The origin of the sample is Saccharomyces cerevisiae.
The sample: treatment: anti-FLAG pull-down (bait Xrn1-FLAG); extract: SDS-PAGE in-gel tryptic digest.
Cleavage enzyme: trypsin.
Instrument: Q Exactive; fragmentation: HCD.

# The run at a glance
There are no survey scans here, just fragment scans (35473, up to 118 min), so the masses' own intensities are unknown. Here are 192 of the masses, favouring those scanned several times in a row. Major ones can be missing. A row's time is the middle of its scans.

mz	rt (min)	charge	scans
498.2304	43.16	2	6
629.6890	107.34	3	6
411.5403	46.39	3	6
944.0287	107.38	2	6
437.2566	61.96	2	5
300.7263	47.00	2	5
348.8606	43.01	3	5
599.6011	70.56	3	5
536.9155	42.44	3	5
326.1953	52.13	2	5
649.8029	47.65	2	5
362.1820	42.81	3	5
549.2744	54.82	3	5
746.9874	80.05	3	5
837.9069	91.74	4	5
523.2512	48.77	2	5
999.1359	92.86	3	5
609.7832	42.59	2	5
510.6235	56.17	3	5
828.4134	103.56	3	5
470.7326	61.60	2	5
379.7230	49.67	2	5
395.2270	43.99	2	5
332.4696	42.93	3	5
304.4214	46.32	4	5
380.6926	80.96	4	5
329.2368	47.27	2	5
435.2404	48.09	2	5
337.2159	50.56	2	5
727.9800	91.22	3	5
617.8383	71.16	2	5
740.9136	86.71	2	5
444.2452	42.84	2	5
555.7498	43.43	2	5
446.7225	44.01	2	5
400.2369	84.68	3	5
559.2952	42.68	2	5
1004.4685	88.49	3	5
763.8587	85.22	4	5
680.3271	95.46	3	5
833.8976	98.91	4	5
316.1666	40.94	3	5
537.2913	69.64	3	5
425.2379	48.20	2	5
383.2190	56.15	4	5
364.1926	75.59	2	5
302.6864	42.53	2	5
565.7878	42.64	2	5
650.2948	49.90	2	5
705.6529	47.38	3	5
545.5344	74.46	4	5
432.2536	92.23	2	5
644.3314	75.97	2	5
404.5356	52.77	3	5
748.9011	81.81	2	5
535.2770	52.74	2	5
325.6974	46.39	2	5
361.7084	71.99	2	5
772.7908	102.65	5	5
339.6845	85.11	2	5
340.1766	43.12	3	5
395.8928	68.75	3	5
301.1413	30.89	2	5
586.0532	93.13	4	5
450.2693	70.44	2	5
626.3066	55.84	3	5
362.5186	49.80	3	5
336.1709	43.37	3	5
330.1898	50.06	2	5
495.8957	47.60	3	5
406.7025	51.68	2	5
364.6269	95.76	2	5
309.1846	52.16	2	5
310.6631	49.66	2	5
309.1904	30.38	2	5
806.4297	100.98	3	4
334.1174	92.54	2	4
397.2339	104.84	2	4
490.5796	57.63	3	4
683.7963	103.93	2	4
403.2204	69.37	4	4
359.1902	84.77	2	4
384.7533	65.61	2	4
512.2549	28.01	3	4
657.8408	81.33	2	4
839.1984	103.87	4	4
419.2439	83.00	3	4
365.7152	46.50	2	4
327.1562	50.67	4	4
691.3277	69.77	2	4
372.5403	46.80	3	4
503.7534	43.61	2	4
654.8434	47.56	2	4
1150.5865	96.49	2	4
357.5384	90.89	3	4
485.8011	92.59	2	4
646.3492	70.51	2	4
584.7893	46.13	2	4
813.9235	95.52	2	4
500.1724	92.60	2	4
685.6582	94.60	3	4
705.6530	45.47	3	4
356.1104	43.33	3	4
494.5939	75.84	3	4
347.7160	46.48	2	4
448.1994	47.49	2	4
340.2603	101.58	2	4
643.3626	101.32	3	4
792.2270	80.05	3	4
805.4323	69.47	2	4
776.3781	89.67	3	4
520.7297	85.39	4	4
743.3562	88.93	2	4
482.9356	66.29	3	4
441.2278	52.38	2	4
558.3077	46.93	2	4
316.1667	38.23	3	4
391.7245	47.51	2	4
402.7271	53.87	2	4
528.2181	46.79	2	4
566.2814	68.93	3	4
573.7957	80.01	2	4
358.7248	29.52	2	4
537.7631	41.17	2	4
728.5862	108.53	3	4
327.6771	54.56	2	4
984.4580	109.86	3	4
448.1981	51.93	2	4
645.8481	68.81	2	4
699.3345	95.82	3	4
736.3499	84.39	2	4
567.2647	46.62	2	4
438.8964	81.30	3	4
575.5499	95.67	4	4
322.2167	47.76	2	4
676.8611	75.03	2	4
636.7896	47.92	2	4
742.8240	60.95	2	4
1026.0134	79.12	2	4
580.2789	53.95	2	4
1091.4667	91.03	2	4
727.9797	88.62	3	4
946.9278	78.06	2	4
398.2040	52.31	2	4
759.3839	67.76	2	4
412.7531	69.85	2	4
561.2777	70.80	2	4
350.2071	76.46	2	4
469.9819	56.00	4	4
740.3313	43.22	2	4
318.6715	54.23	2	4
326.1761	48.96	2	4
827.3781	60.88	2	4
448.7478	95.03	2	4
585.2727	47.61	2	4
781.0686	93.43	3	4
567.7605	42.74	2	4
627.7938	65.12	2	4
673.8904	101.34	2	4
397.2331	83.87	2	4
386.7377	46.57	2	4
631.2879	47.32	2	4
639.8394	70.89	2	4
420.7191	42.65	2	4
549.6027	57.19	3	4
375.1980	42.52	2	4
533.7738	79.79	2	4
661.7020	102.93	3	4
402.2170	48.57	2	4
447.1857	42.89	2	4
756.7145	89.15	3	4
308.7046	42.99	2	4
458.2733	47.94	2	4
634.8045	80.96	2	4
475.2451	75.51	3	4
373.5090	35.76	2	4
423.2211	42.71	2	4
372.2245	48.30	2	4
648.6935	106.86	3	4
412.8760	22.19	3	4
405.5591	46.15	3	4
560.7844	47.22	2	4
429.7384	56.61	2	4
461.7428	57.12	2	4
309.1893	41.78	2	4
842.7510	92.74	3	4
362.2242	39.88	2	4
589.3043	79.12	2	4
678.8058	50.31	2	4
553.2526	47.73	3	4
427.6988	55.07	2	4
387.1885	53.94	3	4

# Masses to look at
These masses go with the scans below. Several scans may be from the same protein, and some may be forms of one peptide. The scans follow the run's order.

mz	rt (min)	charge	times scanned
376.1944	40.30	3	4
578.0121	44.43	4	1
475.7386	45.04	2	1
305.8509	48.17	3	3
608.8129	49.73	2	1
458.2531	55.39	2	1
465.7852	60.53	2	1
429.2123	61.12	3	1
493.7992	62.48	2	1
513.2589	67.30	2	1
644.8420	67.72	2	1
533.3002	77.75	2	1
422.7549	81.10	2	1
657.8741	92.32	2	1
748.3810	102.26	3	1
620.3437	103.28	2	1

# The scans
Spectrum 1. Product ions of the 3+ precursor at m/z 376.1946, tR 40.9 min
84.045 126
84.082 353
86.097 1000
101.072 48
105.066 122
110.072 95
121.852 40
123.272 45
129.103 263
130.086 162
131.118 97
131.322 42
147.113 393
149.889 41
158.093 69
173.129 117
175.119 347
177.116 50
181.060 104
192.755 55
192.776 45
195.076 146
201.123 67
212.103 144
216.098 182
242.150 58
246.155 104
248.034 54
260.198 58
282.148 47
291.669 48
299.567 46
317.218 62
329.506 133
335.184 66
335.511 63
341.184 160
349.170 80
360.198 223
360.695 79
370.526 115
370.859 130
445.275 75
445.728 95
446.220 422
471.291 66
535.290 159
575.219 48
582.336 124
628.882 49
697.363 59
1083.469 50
Shortlist: none found

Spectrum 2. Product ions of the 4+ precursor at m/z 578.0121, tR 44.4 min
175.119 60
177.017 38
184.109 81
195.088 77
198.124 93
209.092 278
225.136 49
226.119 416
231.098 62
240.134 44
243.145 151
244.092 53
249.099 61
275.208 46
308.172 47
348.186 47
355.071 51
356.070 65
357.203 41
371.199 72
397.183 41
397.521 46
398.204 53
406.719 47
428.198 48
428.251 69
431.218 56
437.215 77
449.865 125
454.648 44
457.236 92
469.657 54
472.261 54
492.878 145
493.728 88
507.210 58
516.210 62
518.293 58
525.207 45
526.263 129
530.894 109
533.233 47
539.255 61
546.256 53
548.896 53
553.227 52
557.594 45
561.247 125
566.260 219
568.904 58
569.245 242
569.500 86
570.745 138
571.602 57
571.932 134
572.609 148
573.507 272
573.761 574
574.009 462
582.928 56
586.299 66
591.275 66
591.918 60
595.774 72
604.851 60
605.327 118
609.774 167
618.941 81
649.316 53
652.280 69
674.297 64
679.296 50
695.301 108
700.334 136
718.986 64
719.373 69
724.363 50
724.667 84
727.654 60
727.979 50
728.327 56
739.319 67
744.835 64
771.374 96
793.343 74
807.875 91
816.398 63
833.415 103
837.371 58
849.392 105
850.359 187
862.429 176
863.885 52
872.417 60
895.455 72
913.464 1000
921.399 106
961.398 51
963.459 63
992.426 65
Shortlist:
1. HGLEEEKEEHEENNSENKK, 0.99
Annotated peaks: 195.09 (b_2) | 275.21 (y_2) | 308.17 (b_3) | 437.22 (b_4) | 449.87 (b_11+++) | 492.88 (b_12+++) | 518.29 (y_4) | 530.89 (b_13+++) | 546.26 (y_9++) | 566.26 (b_5) | 568.90 (b_14+++) | 573.51 (precursor-H2O++++) | 573.76 (precursor-NH3++++) | 574.01 (precursor-NH3++++ iso1) | 605.33 (y_5) | 609.77 (b_10++) | 674.30 (b_11++) | 679.30 (y_11++) | 695.30 (b_6) | 719.37 (y_6) | 724.67 (y_18+++) | 807.88 (y_13++) | 816.40 (y_7-NH3) | 833.42 (y_7) | 863.89 (y_14-NH3++) | 992.43 (y_16-H2O++)

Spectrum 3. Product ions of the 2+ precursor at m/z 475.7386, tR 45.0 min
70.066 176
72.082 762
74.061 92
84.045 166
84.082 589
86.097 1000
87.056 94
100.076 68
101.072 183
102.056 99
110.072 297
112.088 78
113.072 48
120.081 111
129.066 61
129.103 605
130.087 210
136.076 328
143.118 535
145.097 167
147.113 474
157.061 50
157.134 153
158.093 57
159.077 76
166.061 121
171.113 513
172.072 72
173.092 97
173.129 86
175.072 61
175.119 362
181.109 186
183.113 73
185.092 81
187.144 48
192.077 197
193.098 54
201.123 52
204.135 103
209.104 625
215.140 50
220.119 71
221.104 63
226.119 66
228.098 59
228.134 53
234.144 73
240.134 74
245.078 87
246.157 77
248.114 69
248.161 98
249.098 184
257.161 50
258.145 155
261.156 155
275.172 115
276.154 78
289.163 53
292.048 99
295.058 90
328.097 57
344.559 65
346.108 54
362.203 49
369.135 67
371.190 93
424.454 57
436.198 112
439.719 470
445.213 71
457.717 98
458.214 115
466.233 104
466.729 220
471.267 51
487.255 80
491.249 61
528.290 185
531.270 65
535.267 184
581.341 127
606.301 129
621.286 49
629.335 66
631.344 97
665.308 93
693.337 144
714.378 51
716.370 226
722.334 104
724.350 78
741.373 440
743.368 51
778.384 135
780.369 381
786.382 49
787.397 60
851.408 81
Shortlist:
1. VASSAVM(ox)NR, 0.99
Annotated peaks: 72.08 (V immonium) | 87.06 (N immonium) | 112.09 (R-NH3 immonium) | 143.12 (a_2) | 158.09 (y_1-NH3) | 171.11 (b_2) | 175.12 (y_1) | 240.13 (b_3-H2O) | 258.15 (b_3) | 289.16 (y_2) | 436.20 (y_3) | 471.27 (y_4-CH4SO) | 535.27 (y_4) | 606.30 (y_5) | 629.34 (y_6-CH4SO) | 693.34 (y_6) | 716.37 (y_7-CH4SO) | 780.37 (y_7) | 851.41 (y_8)

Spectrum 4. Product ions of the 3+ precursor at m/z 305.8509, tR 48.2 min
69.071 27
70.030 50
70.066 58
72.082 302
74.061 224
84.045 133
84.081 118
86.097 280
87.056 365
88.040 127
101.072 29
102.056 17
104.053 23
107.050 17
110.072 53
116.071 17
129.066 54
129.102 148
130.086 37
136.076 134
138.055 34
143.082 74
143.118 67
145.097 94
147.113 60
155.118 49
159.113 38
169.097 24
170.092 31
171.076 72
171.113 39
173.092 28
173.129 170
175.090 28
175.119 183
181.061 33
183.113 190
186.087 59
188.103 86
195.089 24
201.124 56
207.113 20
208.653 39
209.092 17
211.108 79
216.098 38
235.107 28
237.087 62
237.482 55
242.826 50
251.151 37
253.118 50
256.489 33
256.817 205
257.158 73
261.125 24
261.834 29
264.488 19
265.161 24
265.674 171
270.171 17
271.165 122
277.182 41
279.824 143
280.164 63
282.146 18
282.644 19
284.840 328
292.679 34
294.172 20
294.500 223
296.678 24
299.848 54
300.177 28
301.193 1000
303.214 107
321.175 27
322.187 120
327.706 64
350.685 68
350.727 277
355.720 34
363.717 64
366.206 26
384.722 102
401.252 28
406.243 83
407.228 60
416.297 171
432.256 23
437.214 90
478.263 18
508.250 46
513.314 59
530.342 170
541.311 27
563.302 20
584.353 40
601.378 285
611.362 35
Shortlist:
1. NTVANLKR, 0.99
Annotated peaks: 72.08 (V immonium) | 74.06 (T immonium) | 84.08 (K-NH3 immonium) | 86.10 (L/I immonium) | 87.06 (a_1) | 143.12 (internal VA-CO) | 171.11 (internal VA) | 173.13 (internal TV-CO) | 175.12 (y_1) | 183.11 (internal TV-H2O) | 186.09 (internal AN) | 188.10 (a_2) | 201.12 (internal TV) | 208.65 (y_3++) | 216.10 (b_2) | 257.16 (y_4-NH3++) | 265.67 (y_4++) | 292.68 (y_5-NH3++) | 299.85 (precursor-H2O+++) | 300.18 (precursor-NH3+++) | 301.19 (y_5++) | 303.21 (y_2) | 350.73 (y_6++) | 401.25 (y_7++) | 416.30 (y_3) | 513.31 (y_4-NH3) | 530.34 (y_4) | 584.35 (y_5-NH3) | 601.38 (y_5)

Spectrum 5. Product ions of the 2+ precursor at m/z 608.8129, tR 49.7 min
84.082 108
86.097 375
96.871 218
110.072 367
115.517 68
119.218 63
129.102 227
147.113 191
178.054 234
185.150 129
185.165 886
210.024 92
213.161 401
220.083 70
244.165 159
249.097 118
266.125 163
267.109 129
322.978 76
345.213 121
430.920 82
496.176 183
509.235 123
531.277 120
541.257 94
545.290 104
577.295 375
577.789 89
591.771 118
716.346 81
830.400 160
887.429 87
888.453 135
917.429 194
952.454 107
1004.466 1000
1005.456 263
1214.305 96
Shortlist:
1. VLSSNNAGETPK, 0.99
Annotated peaks: 84.08 (K-NH3 immonium) | 86.10 (L/I immonium) | 129.10 (y_1-H2O) | 147.11 (y_1) | 185.17 (a_2) | 213.16 (b_2) | 244.17 (y_2) | 345.21 (y_3) | 531.28 (y_5) | 830.40 (y_8) | 917.43 (y_9) | 1004.47 (y_10)

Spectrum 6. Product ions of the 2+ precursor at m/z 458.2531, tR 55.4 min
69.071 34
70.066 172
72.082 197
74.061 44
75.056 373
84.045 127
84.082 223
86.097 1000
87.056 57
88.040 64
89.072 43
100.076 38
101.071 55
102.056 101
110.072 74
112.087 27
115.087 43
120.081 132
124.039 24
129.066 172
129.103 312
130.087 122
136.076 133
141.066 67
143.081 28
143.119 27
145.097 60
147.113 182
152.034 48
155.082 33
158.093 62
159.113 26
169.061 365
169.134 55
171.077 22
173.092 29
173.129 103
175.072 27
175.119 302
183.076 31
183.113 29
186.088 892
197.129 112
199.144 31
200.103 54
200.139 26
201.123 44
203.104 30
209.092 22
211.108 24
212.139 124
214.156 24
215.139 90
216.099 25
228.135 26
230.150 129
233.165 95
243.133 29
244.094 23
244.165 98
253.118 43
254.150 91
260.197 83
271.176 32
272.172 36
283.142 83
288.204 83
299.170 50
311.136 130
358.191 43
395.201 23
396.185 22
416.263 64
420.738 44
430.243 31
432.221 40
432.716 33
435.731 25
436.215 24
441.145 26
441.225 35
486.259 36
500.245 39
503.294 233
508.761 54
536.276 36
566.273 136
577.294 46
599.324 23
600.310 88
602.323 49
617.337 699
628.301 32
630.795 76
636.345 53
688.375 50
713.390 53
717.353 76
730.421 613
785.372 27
Shortlist:
1. GQINSQLR, 0.99
Annotated peaks: 84.05 (Q-NH3 immonium) | 86.10 (L/I immonium) | 87.06 (N immonium) | 101.07 (Q immonium) | 112.09 (R-NH3 immonium) | 158.09 (a_2) | 169.06 (b_2-NH3) | 175.12 (y_1) | 186.09 (b_2) | 200.14 (internal IN-CO) | 216.10 (internal SQ) | 228.14 (internal IN) | 271.18 (a_3) | 288.20 (y_2) | 299.17 (b_3) | 395.20 (b_4-H2O) | 396.19 (b_4-NH3) | 416.26 (y_3) | 420.74 (y_7-H2O++) | 500.25 (b_5) | 503.29 (y_4) | 599.32 (y_5-H2O) | 600.31 (y_5-NH3) | 617.34 (y_5) | 628.30 (b_6) | 713.39 (y_6-NH3) | 730.42 (y_6)

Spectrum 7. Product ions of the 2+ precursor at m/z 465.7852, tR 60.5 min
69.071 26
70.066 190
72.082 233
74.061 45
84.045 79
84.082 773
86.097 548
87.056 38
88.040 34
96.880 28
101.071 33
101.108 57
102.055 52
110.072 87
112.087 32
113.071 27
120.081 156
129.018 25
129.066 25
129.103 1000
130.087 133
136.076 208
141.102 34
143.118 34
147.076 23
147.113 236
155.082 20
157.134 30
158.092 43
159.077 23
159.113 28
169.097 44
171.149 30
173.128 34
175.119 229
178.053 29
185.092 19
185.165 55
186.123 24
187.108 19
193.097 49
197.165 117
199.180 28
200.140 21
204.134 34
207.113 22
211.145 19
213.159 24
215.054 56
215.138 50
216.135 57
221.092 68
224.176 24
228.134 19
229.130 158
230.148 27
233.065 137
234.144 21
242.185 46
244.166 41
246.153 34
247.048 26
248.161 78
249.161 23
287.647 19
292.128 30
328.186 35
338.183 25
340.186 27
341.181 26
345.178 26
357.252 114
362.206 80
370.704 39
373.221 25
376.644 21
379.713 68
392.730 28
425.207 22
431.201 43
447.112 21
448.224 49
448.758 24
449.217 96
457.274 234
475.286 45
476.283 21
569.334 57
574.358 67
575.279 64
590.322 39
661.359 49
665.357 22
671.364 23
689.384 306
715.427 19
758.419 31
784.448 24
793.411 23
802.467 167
Shortlist:
1. KIDVLNTK, 0.99
Annotated peaks: 72.08 (V immonium) | 74.06 (T immonium) | 84.08 (K-NH3 immonium) | 86.10 (L/I immonium) | 87.06 (N immonium) | 88.04 (D immonium) | 101.11 (a_1) | 129.10 (y_1-H2O) | 130.09 (y_1-NH3) | 147.11 (y_1) | 224.18 (b_2-H2O) | 230.15 (y_2-H2O) | 242.19 (b_2) | 248.16 (y_2) | 328.19 (internal IDV) | 340.19 (b_3-NH3) | 345.18 (y_3-NH3) | 362.21 (y_3) | 392.73 (b_7++) | 457.27 (precursor-NH3++) | 475.29 (y_4) | 574.36 (y_5) | 671.36 (y_6-H2O) | 689.38 (y_6) | 784.45 (b_7) | 802.47 (y_7)

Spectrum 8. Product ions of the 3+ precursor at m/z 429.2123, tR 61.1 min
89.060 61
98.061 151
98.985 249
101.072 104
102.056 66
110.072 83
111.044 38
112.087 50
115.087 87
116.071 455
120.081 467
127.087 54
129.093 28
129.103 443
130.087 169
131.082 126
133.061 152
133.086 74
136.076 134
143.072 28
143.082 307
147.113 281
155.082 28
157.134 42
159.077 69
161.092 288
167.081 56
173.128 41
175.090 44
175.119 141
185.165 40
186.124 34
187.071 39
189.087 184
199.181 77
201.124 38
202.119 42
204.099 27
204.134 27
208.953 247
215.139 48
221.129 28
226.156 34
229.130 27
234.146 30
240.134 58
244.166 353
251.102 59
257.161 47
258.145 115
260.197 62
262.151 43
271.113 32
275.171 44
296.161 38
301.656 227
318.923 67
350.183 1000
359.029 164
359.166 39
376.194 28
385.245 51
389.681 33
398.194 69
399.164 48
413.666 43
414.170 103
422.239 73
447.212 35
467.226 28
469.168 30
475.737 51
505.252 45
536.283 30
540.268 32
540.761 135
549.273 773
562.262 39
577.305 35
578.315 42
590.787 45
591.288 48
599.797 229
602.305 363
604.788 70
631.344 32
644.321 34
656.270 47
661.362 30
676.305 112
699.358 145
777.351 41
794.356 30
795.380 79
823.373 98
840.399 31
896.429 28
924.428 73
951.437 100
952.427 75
Shortlist:
1. STFREENFQK, 0.99
Annotated peaks: 101.07 (Q immonium) | 102.06 (E immonium) | 112.09 (R-NH3 immonium) | 120.08 (F immonium) | 129.10 (y_1-H2O) | 130.09 (y_1-NH3) | 147.11 (y_1) | 161.09 (a_2) | 189.09 (b_2) | 257.16 (y_2-H2O) | 258.15 (y_2-NH3) | 275.17 (y_2) | 422.24 (y_3) | 467.23 (y_7-NH3++) | 475.74 (y_7++) | 536.28 (y_4) | 540.27 (y_8-H2O++) | 540.76 (y_8-NH3++) | 549.27 (y_8++) | 562.26 (internal FREE) | 590.79 (y_9-H2O++) | 591.29 (y_9-NH3++) | 599.80 (y_9++)

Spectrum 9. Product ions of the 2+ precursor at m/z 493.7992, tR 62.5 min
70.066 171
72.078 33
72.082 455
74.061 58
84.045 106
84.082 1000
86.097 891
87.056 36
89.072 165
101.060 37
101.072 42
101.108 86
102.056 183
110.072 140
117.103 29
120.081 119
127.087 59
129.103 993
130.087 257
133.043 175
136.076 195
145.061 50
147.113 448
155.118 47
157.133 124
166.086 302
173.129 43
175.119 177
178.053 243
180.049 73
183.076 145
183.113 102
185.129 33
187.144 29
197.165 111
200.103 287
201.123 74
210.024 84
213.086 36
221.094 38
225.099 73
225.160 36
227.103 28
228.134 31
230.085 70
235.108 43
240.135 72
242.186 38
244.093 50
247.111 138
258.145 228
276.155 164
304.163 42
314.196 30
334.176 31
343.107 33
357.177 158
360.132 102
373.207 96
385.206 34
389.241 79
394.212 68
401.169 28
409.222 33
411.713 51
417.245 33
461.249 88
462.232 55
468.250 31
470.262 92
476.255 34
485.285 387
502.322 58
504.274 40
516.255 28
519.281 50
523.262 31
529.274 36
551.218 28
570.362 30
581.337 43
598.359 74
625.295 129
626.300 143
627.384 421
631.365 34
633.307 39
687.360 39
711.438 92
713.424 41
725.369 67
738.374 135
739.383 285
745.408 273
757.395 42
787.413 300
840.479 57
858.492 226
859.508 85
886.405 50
Shortlist:
1. KLNELIEK, 0.99
Annotated peaks: 84.05 (E-H2O immonium) | 84.08 (K-NH3 immonium) | 86.10 (L/I immonium) | 87.06 (N immonium) | 101.11 (a_1) | 102.06 (E immonium) | 129.10 (y_1-H2O) | 130.09 (y_1-NH3) | 147.11 (y_1) | 225.16 (b_2-NH3) | 242.19 (b_2) | 258.15 (y_2-H2O) | 276.16 (y_2) | 357.18 (internal LNE) | 373.21 (y_6++) | 389.24 (y_3) | 468.25 (b_4-NH3) | 470.26 (internal LNEL) | 485.29 (precursor-NH3++) | 502.32 (y_4) | 570.36 (a_5) | 598.36 (b_5) | 631.37 (y_5) | 711.44 (b_6) | 745.41 (y_6) | 840.48 (b_7) | 858.49 (y_7)

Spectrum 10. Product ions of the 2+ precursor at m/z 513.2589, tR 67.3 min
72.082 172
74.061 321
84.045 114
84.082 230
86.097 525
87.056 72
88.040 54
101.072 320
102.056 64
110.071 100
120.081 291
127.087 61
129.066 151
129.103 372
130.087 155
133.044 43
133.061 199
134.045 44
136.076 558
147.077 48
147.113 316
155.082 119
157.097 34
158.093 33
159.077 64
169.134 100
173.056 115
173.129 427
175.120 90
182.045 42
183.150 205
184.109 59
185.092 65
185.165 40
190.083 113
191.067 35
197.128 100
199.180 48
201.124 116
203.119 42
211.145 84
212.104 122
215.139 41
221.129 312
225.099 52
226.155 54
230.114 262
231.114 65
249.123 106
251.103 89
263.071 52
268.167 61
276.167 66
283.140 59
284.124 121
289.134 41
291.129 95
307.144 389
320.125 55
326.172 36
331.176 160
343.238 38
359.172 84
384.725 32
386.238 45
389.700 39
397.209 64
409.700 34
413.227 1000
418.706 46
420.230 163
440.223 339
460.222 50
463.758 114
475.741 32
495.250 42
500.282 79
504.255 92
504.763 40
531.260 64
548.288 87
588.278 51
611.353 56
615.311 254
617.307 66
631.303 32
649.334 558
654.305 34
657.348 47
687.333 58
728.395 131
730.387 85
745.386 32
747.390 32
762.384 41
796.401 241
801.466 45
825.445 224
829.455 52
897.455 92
Shortlist:
1. GATFTQIC(cam)K, 0.99
Annotated peaks: 74.06 (T immonium) | 84.05 (Q-NH3 immonium) | 84.08 (K-NH3 immonium) | 86.10 (L/I immonium) | 101.07 (a_2) | 120.08 (F immonium) | 129.07 (b_2) | 129.10 (y_1-H2O) | 130.09 (y_1-NH3) | 133.04 (C(cam) immonium) | 147.11 (y_1) | 212.10 (b_3-H2O) | 230.11 (b_3) | 289.13 (y_2-H2O) | 307.14 (y_2) | 359.17 (b_4-H2O) | 389.70 (y_6-H2O++) | 420.23 (y_3) | 440.22 (y_7-H2O++) | 460.22 (b_5-H2O) | 475.74 (y_8-H2O++) | 504.26 (precursor-H2O++) | 531.26 (y_4-NH3) | 548.29 (y_4) | 588.28 (b_6-H2O) | 649.33 (y_5) | 796.40 (y_6) | 897.46 (y_7)

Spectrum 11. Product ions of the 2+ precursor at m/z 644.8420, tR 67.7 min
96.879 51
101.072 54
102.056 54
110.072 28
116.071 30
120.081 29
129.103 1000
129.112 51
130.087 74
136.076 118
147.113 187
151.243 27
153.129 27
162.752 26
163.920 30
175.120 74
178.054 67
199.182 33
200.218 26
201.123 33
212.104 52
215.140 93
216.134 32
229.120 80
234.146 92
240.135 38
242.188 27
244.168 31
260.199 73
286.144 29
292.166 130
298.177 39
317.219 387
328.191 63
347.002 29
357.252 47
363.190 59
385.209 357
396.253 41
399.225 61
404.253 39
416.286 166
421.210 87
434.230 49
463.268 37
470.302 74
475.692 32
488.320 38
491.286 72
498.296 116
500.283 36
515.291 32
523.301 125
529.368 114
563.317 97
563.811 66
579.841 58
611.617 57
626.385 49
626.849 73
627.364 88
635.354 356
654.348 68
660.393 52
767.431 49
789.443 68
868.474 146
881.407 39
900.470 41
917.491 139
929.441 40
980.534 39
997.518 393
Shortlist:
1. YKETLYSGISK, 0.99
Annotated peaks: 102.06 (E immonium) | 129.10 (y_1-H2O) | 130.09 (y_1-NH3) | 136.08 (Y immonium) | 147.11 (y_1) | 216.13 (y_2-H2O) | 234.15 (y_2) | 292.17 (b_2) | 404.25 (y_4) | 421.21 (b_3) | 491.29 (y_5) | 563.32 (y_10++) | 654.35 (y_6) | 767.43 (y_7) | 868.47 (y_8) | 997.52 (y_9)
Probable second peptide in the scan: ELKQELLASEK, 2+, precursor 644.36. Ions: 363.19 (y_3) | 660.39 (y_6) | 789.44 (y_7) | 917.49 (y_8)

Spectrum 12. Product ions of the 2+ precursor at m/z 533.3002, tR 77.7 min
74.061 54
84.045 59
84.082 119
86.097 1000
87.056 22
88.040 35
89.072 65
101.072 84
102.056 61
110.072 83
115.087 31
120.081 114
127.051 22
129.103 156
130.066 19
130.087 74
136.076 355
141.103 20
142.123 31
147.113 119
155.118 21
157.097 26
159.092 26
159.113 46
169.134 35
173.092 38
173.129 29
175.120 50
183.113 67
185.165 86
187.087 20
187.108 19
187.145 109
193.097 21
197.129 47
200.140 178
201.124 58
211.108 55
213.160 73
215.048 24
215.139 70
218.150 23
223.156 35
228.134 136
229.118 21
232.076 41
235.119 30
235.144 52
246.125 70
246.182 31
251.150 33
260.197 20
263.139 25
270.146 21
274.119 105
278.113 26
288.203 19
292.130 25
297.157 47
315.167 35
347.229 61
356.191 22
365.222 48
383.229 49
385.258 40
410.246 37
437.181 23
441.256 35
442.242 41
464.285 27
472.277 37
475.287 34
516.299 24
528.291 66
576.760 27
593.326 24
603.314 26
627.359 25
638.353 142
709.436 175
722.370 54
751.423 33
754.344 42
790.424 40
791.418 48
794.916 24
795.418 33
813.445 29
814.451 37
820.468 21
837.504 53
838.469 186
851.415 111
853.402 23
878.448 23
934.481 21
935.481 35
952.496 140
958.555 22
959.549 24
Shortlist:
1. INSLYQSLK, 0.99
Annotated peaks: 84.05 (Q-NH3 immonium) | 84.08 (K-NH3 immonium) | 86.10 (L/I immonium) | 87.06 (N immonium) | 101.07 (Q immonium) | 129.10 (y_1-H2O) | 130.09 (y_1-NH3) | 136.08 (Y immonium) | 147.11 (y_1) | 173.13 (internal SL-CO) | 183.11 (internal SL-H2O) | 200.14 (a_2) | 201.12 (internal SL) | 211.11 (b_2-NH3) | 228.13 (b_2) | 260.20 (y_2) | 292.13 (internal YQ) | 297.16 (b_3-H2O) | 315.17 (b_3) | 347.23 (y_3) | 410.25 (b_4-H2O) | 475.29 (y_4) | 638.35 (y_5) | 751.42 (y_6) | 820.47 (y_7-H2O) | 838.47 (y_7) | 935.48 (y_8-NH3) | 952.50 (y_8)

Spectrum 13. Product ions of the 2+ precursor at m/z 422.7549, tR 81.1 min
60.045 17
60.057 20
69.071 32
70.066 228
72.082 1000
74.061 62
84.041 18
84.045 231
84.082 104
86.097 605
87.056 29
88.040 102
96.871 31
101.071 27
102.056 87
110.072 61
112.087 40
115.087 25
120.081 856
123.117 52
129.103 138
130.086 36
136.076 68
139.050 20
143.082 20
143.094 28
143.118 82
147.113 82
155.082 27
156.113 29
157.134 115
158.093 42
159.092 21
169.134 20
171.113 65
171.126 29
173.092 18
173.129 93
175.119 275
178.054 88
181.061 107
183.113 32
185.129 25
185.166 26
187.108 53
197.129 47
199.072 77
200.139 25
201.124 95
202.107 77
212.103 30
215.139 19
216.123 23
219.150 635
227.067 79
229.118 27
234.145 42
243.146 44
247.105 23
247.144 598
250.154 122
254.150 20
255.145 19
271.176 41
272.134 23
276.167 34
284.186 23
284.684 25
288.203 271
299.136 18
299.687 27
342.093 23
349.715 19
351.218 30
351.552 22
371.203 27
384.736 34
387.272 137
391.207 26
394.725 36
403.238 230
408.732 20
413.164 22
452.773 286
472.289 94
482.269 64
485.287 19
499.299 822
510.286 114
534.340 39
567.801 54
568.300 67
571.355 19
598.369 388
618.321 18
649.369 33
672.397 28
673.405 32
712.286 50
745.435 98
Shortlist:
1. VFVPNLR, 0.98
Annotated peaks: 70.07 (P immonium) | 72.08 (V immonium) | 86.10 (L/I immonium) | 87.06 (N immonium) | 112.09 (R-NH3 immonium) | 120.08 (F immonium) | 158.09 (y_1-NH3) | 169.13 (internal VP-CO) | 175.12 (y_1) | 197.13 (internal VP) | 212.10 (internal PN) | 219.15 (a_2) | 247.14 (b_2) | 250.15 (y_4++) | 271.18 (y_2-NH3) | 288.20 (y_2) | 299.69 (y_5++) | 482.27 (y_4-NH3) | 499.30 (y_4) | 598.37 (y_5) | 745.44 (y_6)

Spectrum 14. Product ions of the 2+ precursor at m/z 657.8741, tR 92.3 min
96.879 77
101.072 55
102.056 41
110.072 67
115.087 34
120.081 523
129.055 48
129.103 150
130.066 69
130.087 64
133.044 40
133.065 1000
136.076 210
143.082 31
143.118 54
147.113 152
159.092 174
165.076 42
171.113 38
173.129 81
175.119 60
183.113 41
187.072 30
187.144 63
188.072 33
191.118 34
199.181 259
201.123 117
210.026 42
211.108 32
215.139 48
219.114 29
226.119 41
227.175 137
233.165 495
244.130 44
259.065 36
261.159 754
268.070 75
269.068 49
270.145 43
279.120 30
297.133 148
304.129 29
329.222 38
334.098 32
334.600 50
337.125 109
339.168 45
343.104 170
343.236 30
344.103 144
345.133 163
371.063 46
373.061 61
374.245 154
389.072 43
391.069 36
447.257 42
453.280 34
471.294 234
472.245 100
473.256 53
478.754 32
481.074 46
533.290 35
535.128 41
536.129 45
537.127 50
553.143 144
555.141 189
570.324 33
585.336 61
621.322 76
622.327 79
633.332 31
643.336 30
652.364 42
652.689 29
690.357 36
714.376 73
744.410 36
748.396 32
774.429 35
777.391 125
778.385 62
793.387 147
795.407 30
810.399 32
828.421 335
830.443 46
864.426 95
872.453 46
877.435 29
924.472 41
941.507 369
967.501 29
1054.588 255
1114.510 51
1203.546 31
Shortlist:
1. FLILNENPINK, 0.99
Annotated peaks: 102.06 (E immonium) | 120.08 (F immonium) | 129.10 (y_1-H2O) | 130.09 (y_1-NH3) | 147.11 (y_1) | 233.17 (a_2) | 244.13 (y_2-NH3) | 261.16 (b_2) | 374.25 (b_3) | 453.28 (y_4-H2O) | 471.29 (y_4) | 585.34 (y_5) | 714.38 (y_6) | 828.42 (y_7) | 924.47 (b_8-NH3) | 941.51 (b_8) | 1054.59 (b_9)

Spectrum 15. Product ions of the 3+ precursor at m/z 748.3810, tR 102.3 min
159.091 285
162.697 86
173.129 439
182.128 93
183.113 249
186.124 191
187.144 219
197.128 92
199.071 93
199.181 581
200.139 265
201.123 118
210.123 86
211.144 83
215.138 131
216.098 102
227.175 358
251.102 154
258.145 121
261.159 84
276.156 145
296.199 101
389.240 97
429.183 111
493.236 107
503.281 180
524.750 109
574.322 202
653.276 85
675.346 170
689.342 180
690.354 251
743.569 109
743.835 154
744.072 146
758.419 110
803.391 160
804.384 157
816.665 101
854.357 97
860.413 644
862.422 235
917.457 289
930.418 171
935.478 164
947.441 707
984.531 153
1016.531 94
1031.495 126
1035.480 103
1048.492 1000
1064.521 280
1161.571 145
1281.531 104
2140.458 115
Shortlist:
1. ILSYLEESFITSGNDANIEK, 0.90
Annotated peaks: 173.13 (internal LS-CO) | 183.11 (internal LS-H2O) | 187.14 (internal IT-CO) | 197.13 (internal IT-H2O) | 199.18 (a_2) | 201.12 (internal LS) | 215.14 (internal IT) | 227.18 (b_2) | 251.10 (internal SY) | 258.15 (y_2-H2O) | 261.16 (internal FI) | 276.16 (y_2) | 296.20 (b_3-H2O) | 389.24 (y_3) | 503.28 (y_4) | 524.75 (y_10++) | 574.32 (y_5) | 689.34 (y_6) | 803.39 (y_7) | 860.41 (y_8) | 917.46 (b_8-H2O) | 930.42 (y_9-NH3) | 935.48 (b_8) | 947.44 (y_9) | 1048.49 (y_10) | 1064.52 (b_9-H2O) | 1161.57 (y_11)

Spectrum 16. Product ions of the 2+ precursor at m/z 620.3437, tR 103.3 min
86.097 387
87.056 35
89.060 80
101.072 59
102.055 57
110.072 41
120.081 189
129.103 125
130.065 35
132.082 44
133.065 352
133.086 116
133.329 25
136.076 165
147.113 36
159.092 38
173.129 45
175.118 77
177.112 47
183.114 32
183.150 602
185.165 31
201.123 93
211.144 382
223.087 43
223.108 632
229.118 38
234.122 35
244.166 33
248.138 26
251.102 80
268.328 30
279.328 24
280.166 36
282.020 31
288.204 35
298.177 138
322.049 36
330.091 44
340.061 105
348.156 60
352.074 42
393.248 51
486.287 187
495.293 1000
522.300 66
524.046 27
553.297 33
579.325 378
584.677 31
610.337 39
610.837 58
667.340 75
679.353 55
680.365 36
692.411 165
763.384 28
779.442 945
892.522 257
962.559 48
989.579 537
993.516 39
Shortlist:
1. SYPLSLGSFIR, 0.99
Annotated peaks: 86.10 (L/I immonium) | 120.08 (F immonium) | 136.08 (Y immonium) | 173.13 (internal LS-CO) | 175.12 (y_1) | 183.11 (internal LS-H2O) | 183.15 (internal PL-CO) | 201.12 (internal LS) | 211.14 (internal PL) | 223.11 (a_2) | 251.10 (b_2) | 280.17 (internal PLS-H2O) | 288.20 (y_2) | 298.18 (internal PLS) | 348.16 (b_3) | 486.29 (y_9-H2O++) | 495.29 (y_9++) | 522.30 (y_4) | 579.33 (y_5) | 692.41 (y_6) | 779.44 (y_7) | 892.52 (y_8) | 989.58 (y_9)

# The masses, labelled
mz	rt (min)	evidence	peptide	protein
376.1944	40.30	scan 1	unknown	-
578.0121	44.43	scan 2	HGLEEEKEEHEENNSENKK	MTR4
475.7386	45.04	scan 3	VASSAVM(ox)NR	NUP2
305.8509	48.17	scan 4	NTVANLKR	SSE1
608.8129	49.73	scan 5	VLSSNNAGETPK	PKH3
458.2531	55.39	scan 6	GQINSQLR	IKI3
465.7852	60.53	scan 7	KIDVLNTK	MTR4
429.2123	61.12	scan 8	STFREENFQK	MTR4
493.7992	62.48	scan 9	KLNELIEK	SSE1
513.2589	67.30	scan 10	GATFTQIC(cam)K	MTR4
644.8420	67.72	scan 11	YKETLYSGISK	IKI3
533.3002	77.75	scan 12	INSLYQSLK	RPM2
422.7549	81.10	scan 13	VFVPNLR	RPM2
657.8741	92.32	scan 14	FLILNENPINK	NUT1
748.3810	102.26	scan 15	ILSYLEESFITSGNDANIEK	RPM2
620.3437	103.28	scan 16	SYPLSLGSFIR	RPM2

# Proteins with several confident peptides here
- Scans 2, 7, 8 and 10: 4 peptides of ATP-dependent RNA helicase DOB1 (MTR4, P47047). These scans cover residues 43-61, 346-355, 827-834 and 1007-1015 of its 1073 residues.
- Scans 4 and 9: 2 peptides of Heat shock protein homolog SSE1 (SSE1, P32589). These scans cover residues 63-70 and 546-553 of its 693 residues.
- Scans 6 and 11: 2 peptides of Elongator complex protein 1 (IKI3, Q06706). These scans cover residues 817-827 and 1163-1170 of its 1349 residues.
- Scans 12, 13, 15 and 16: 4 peptides of Ribonuclease P protein component, mitochondrial (RPM2, Q02773). These scans cover residues 206-214, 759-769, 850-856 and 1167-1186 of its 1202 residues.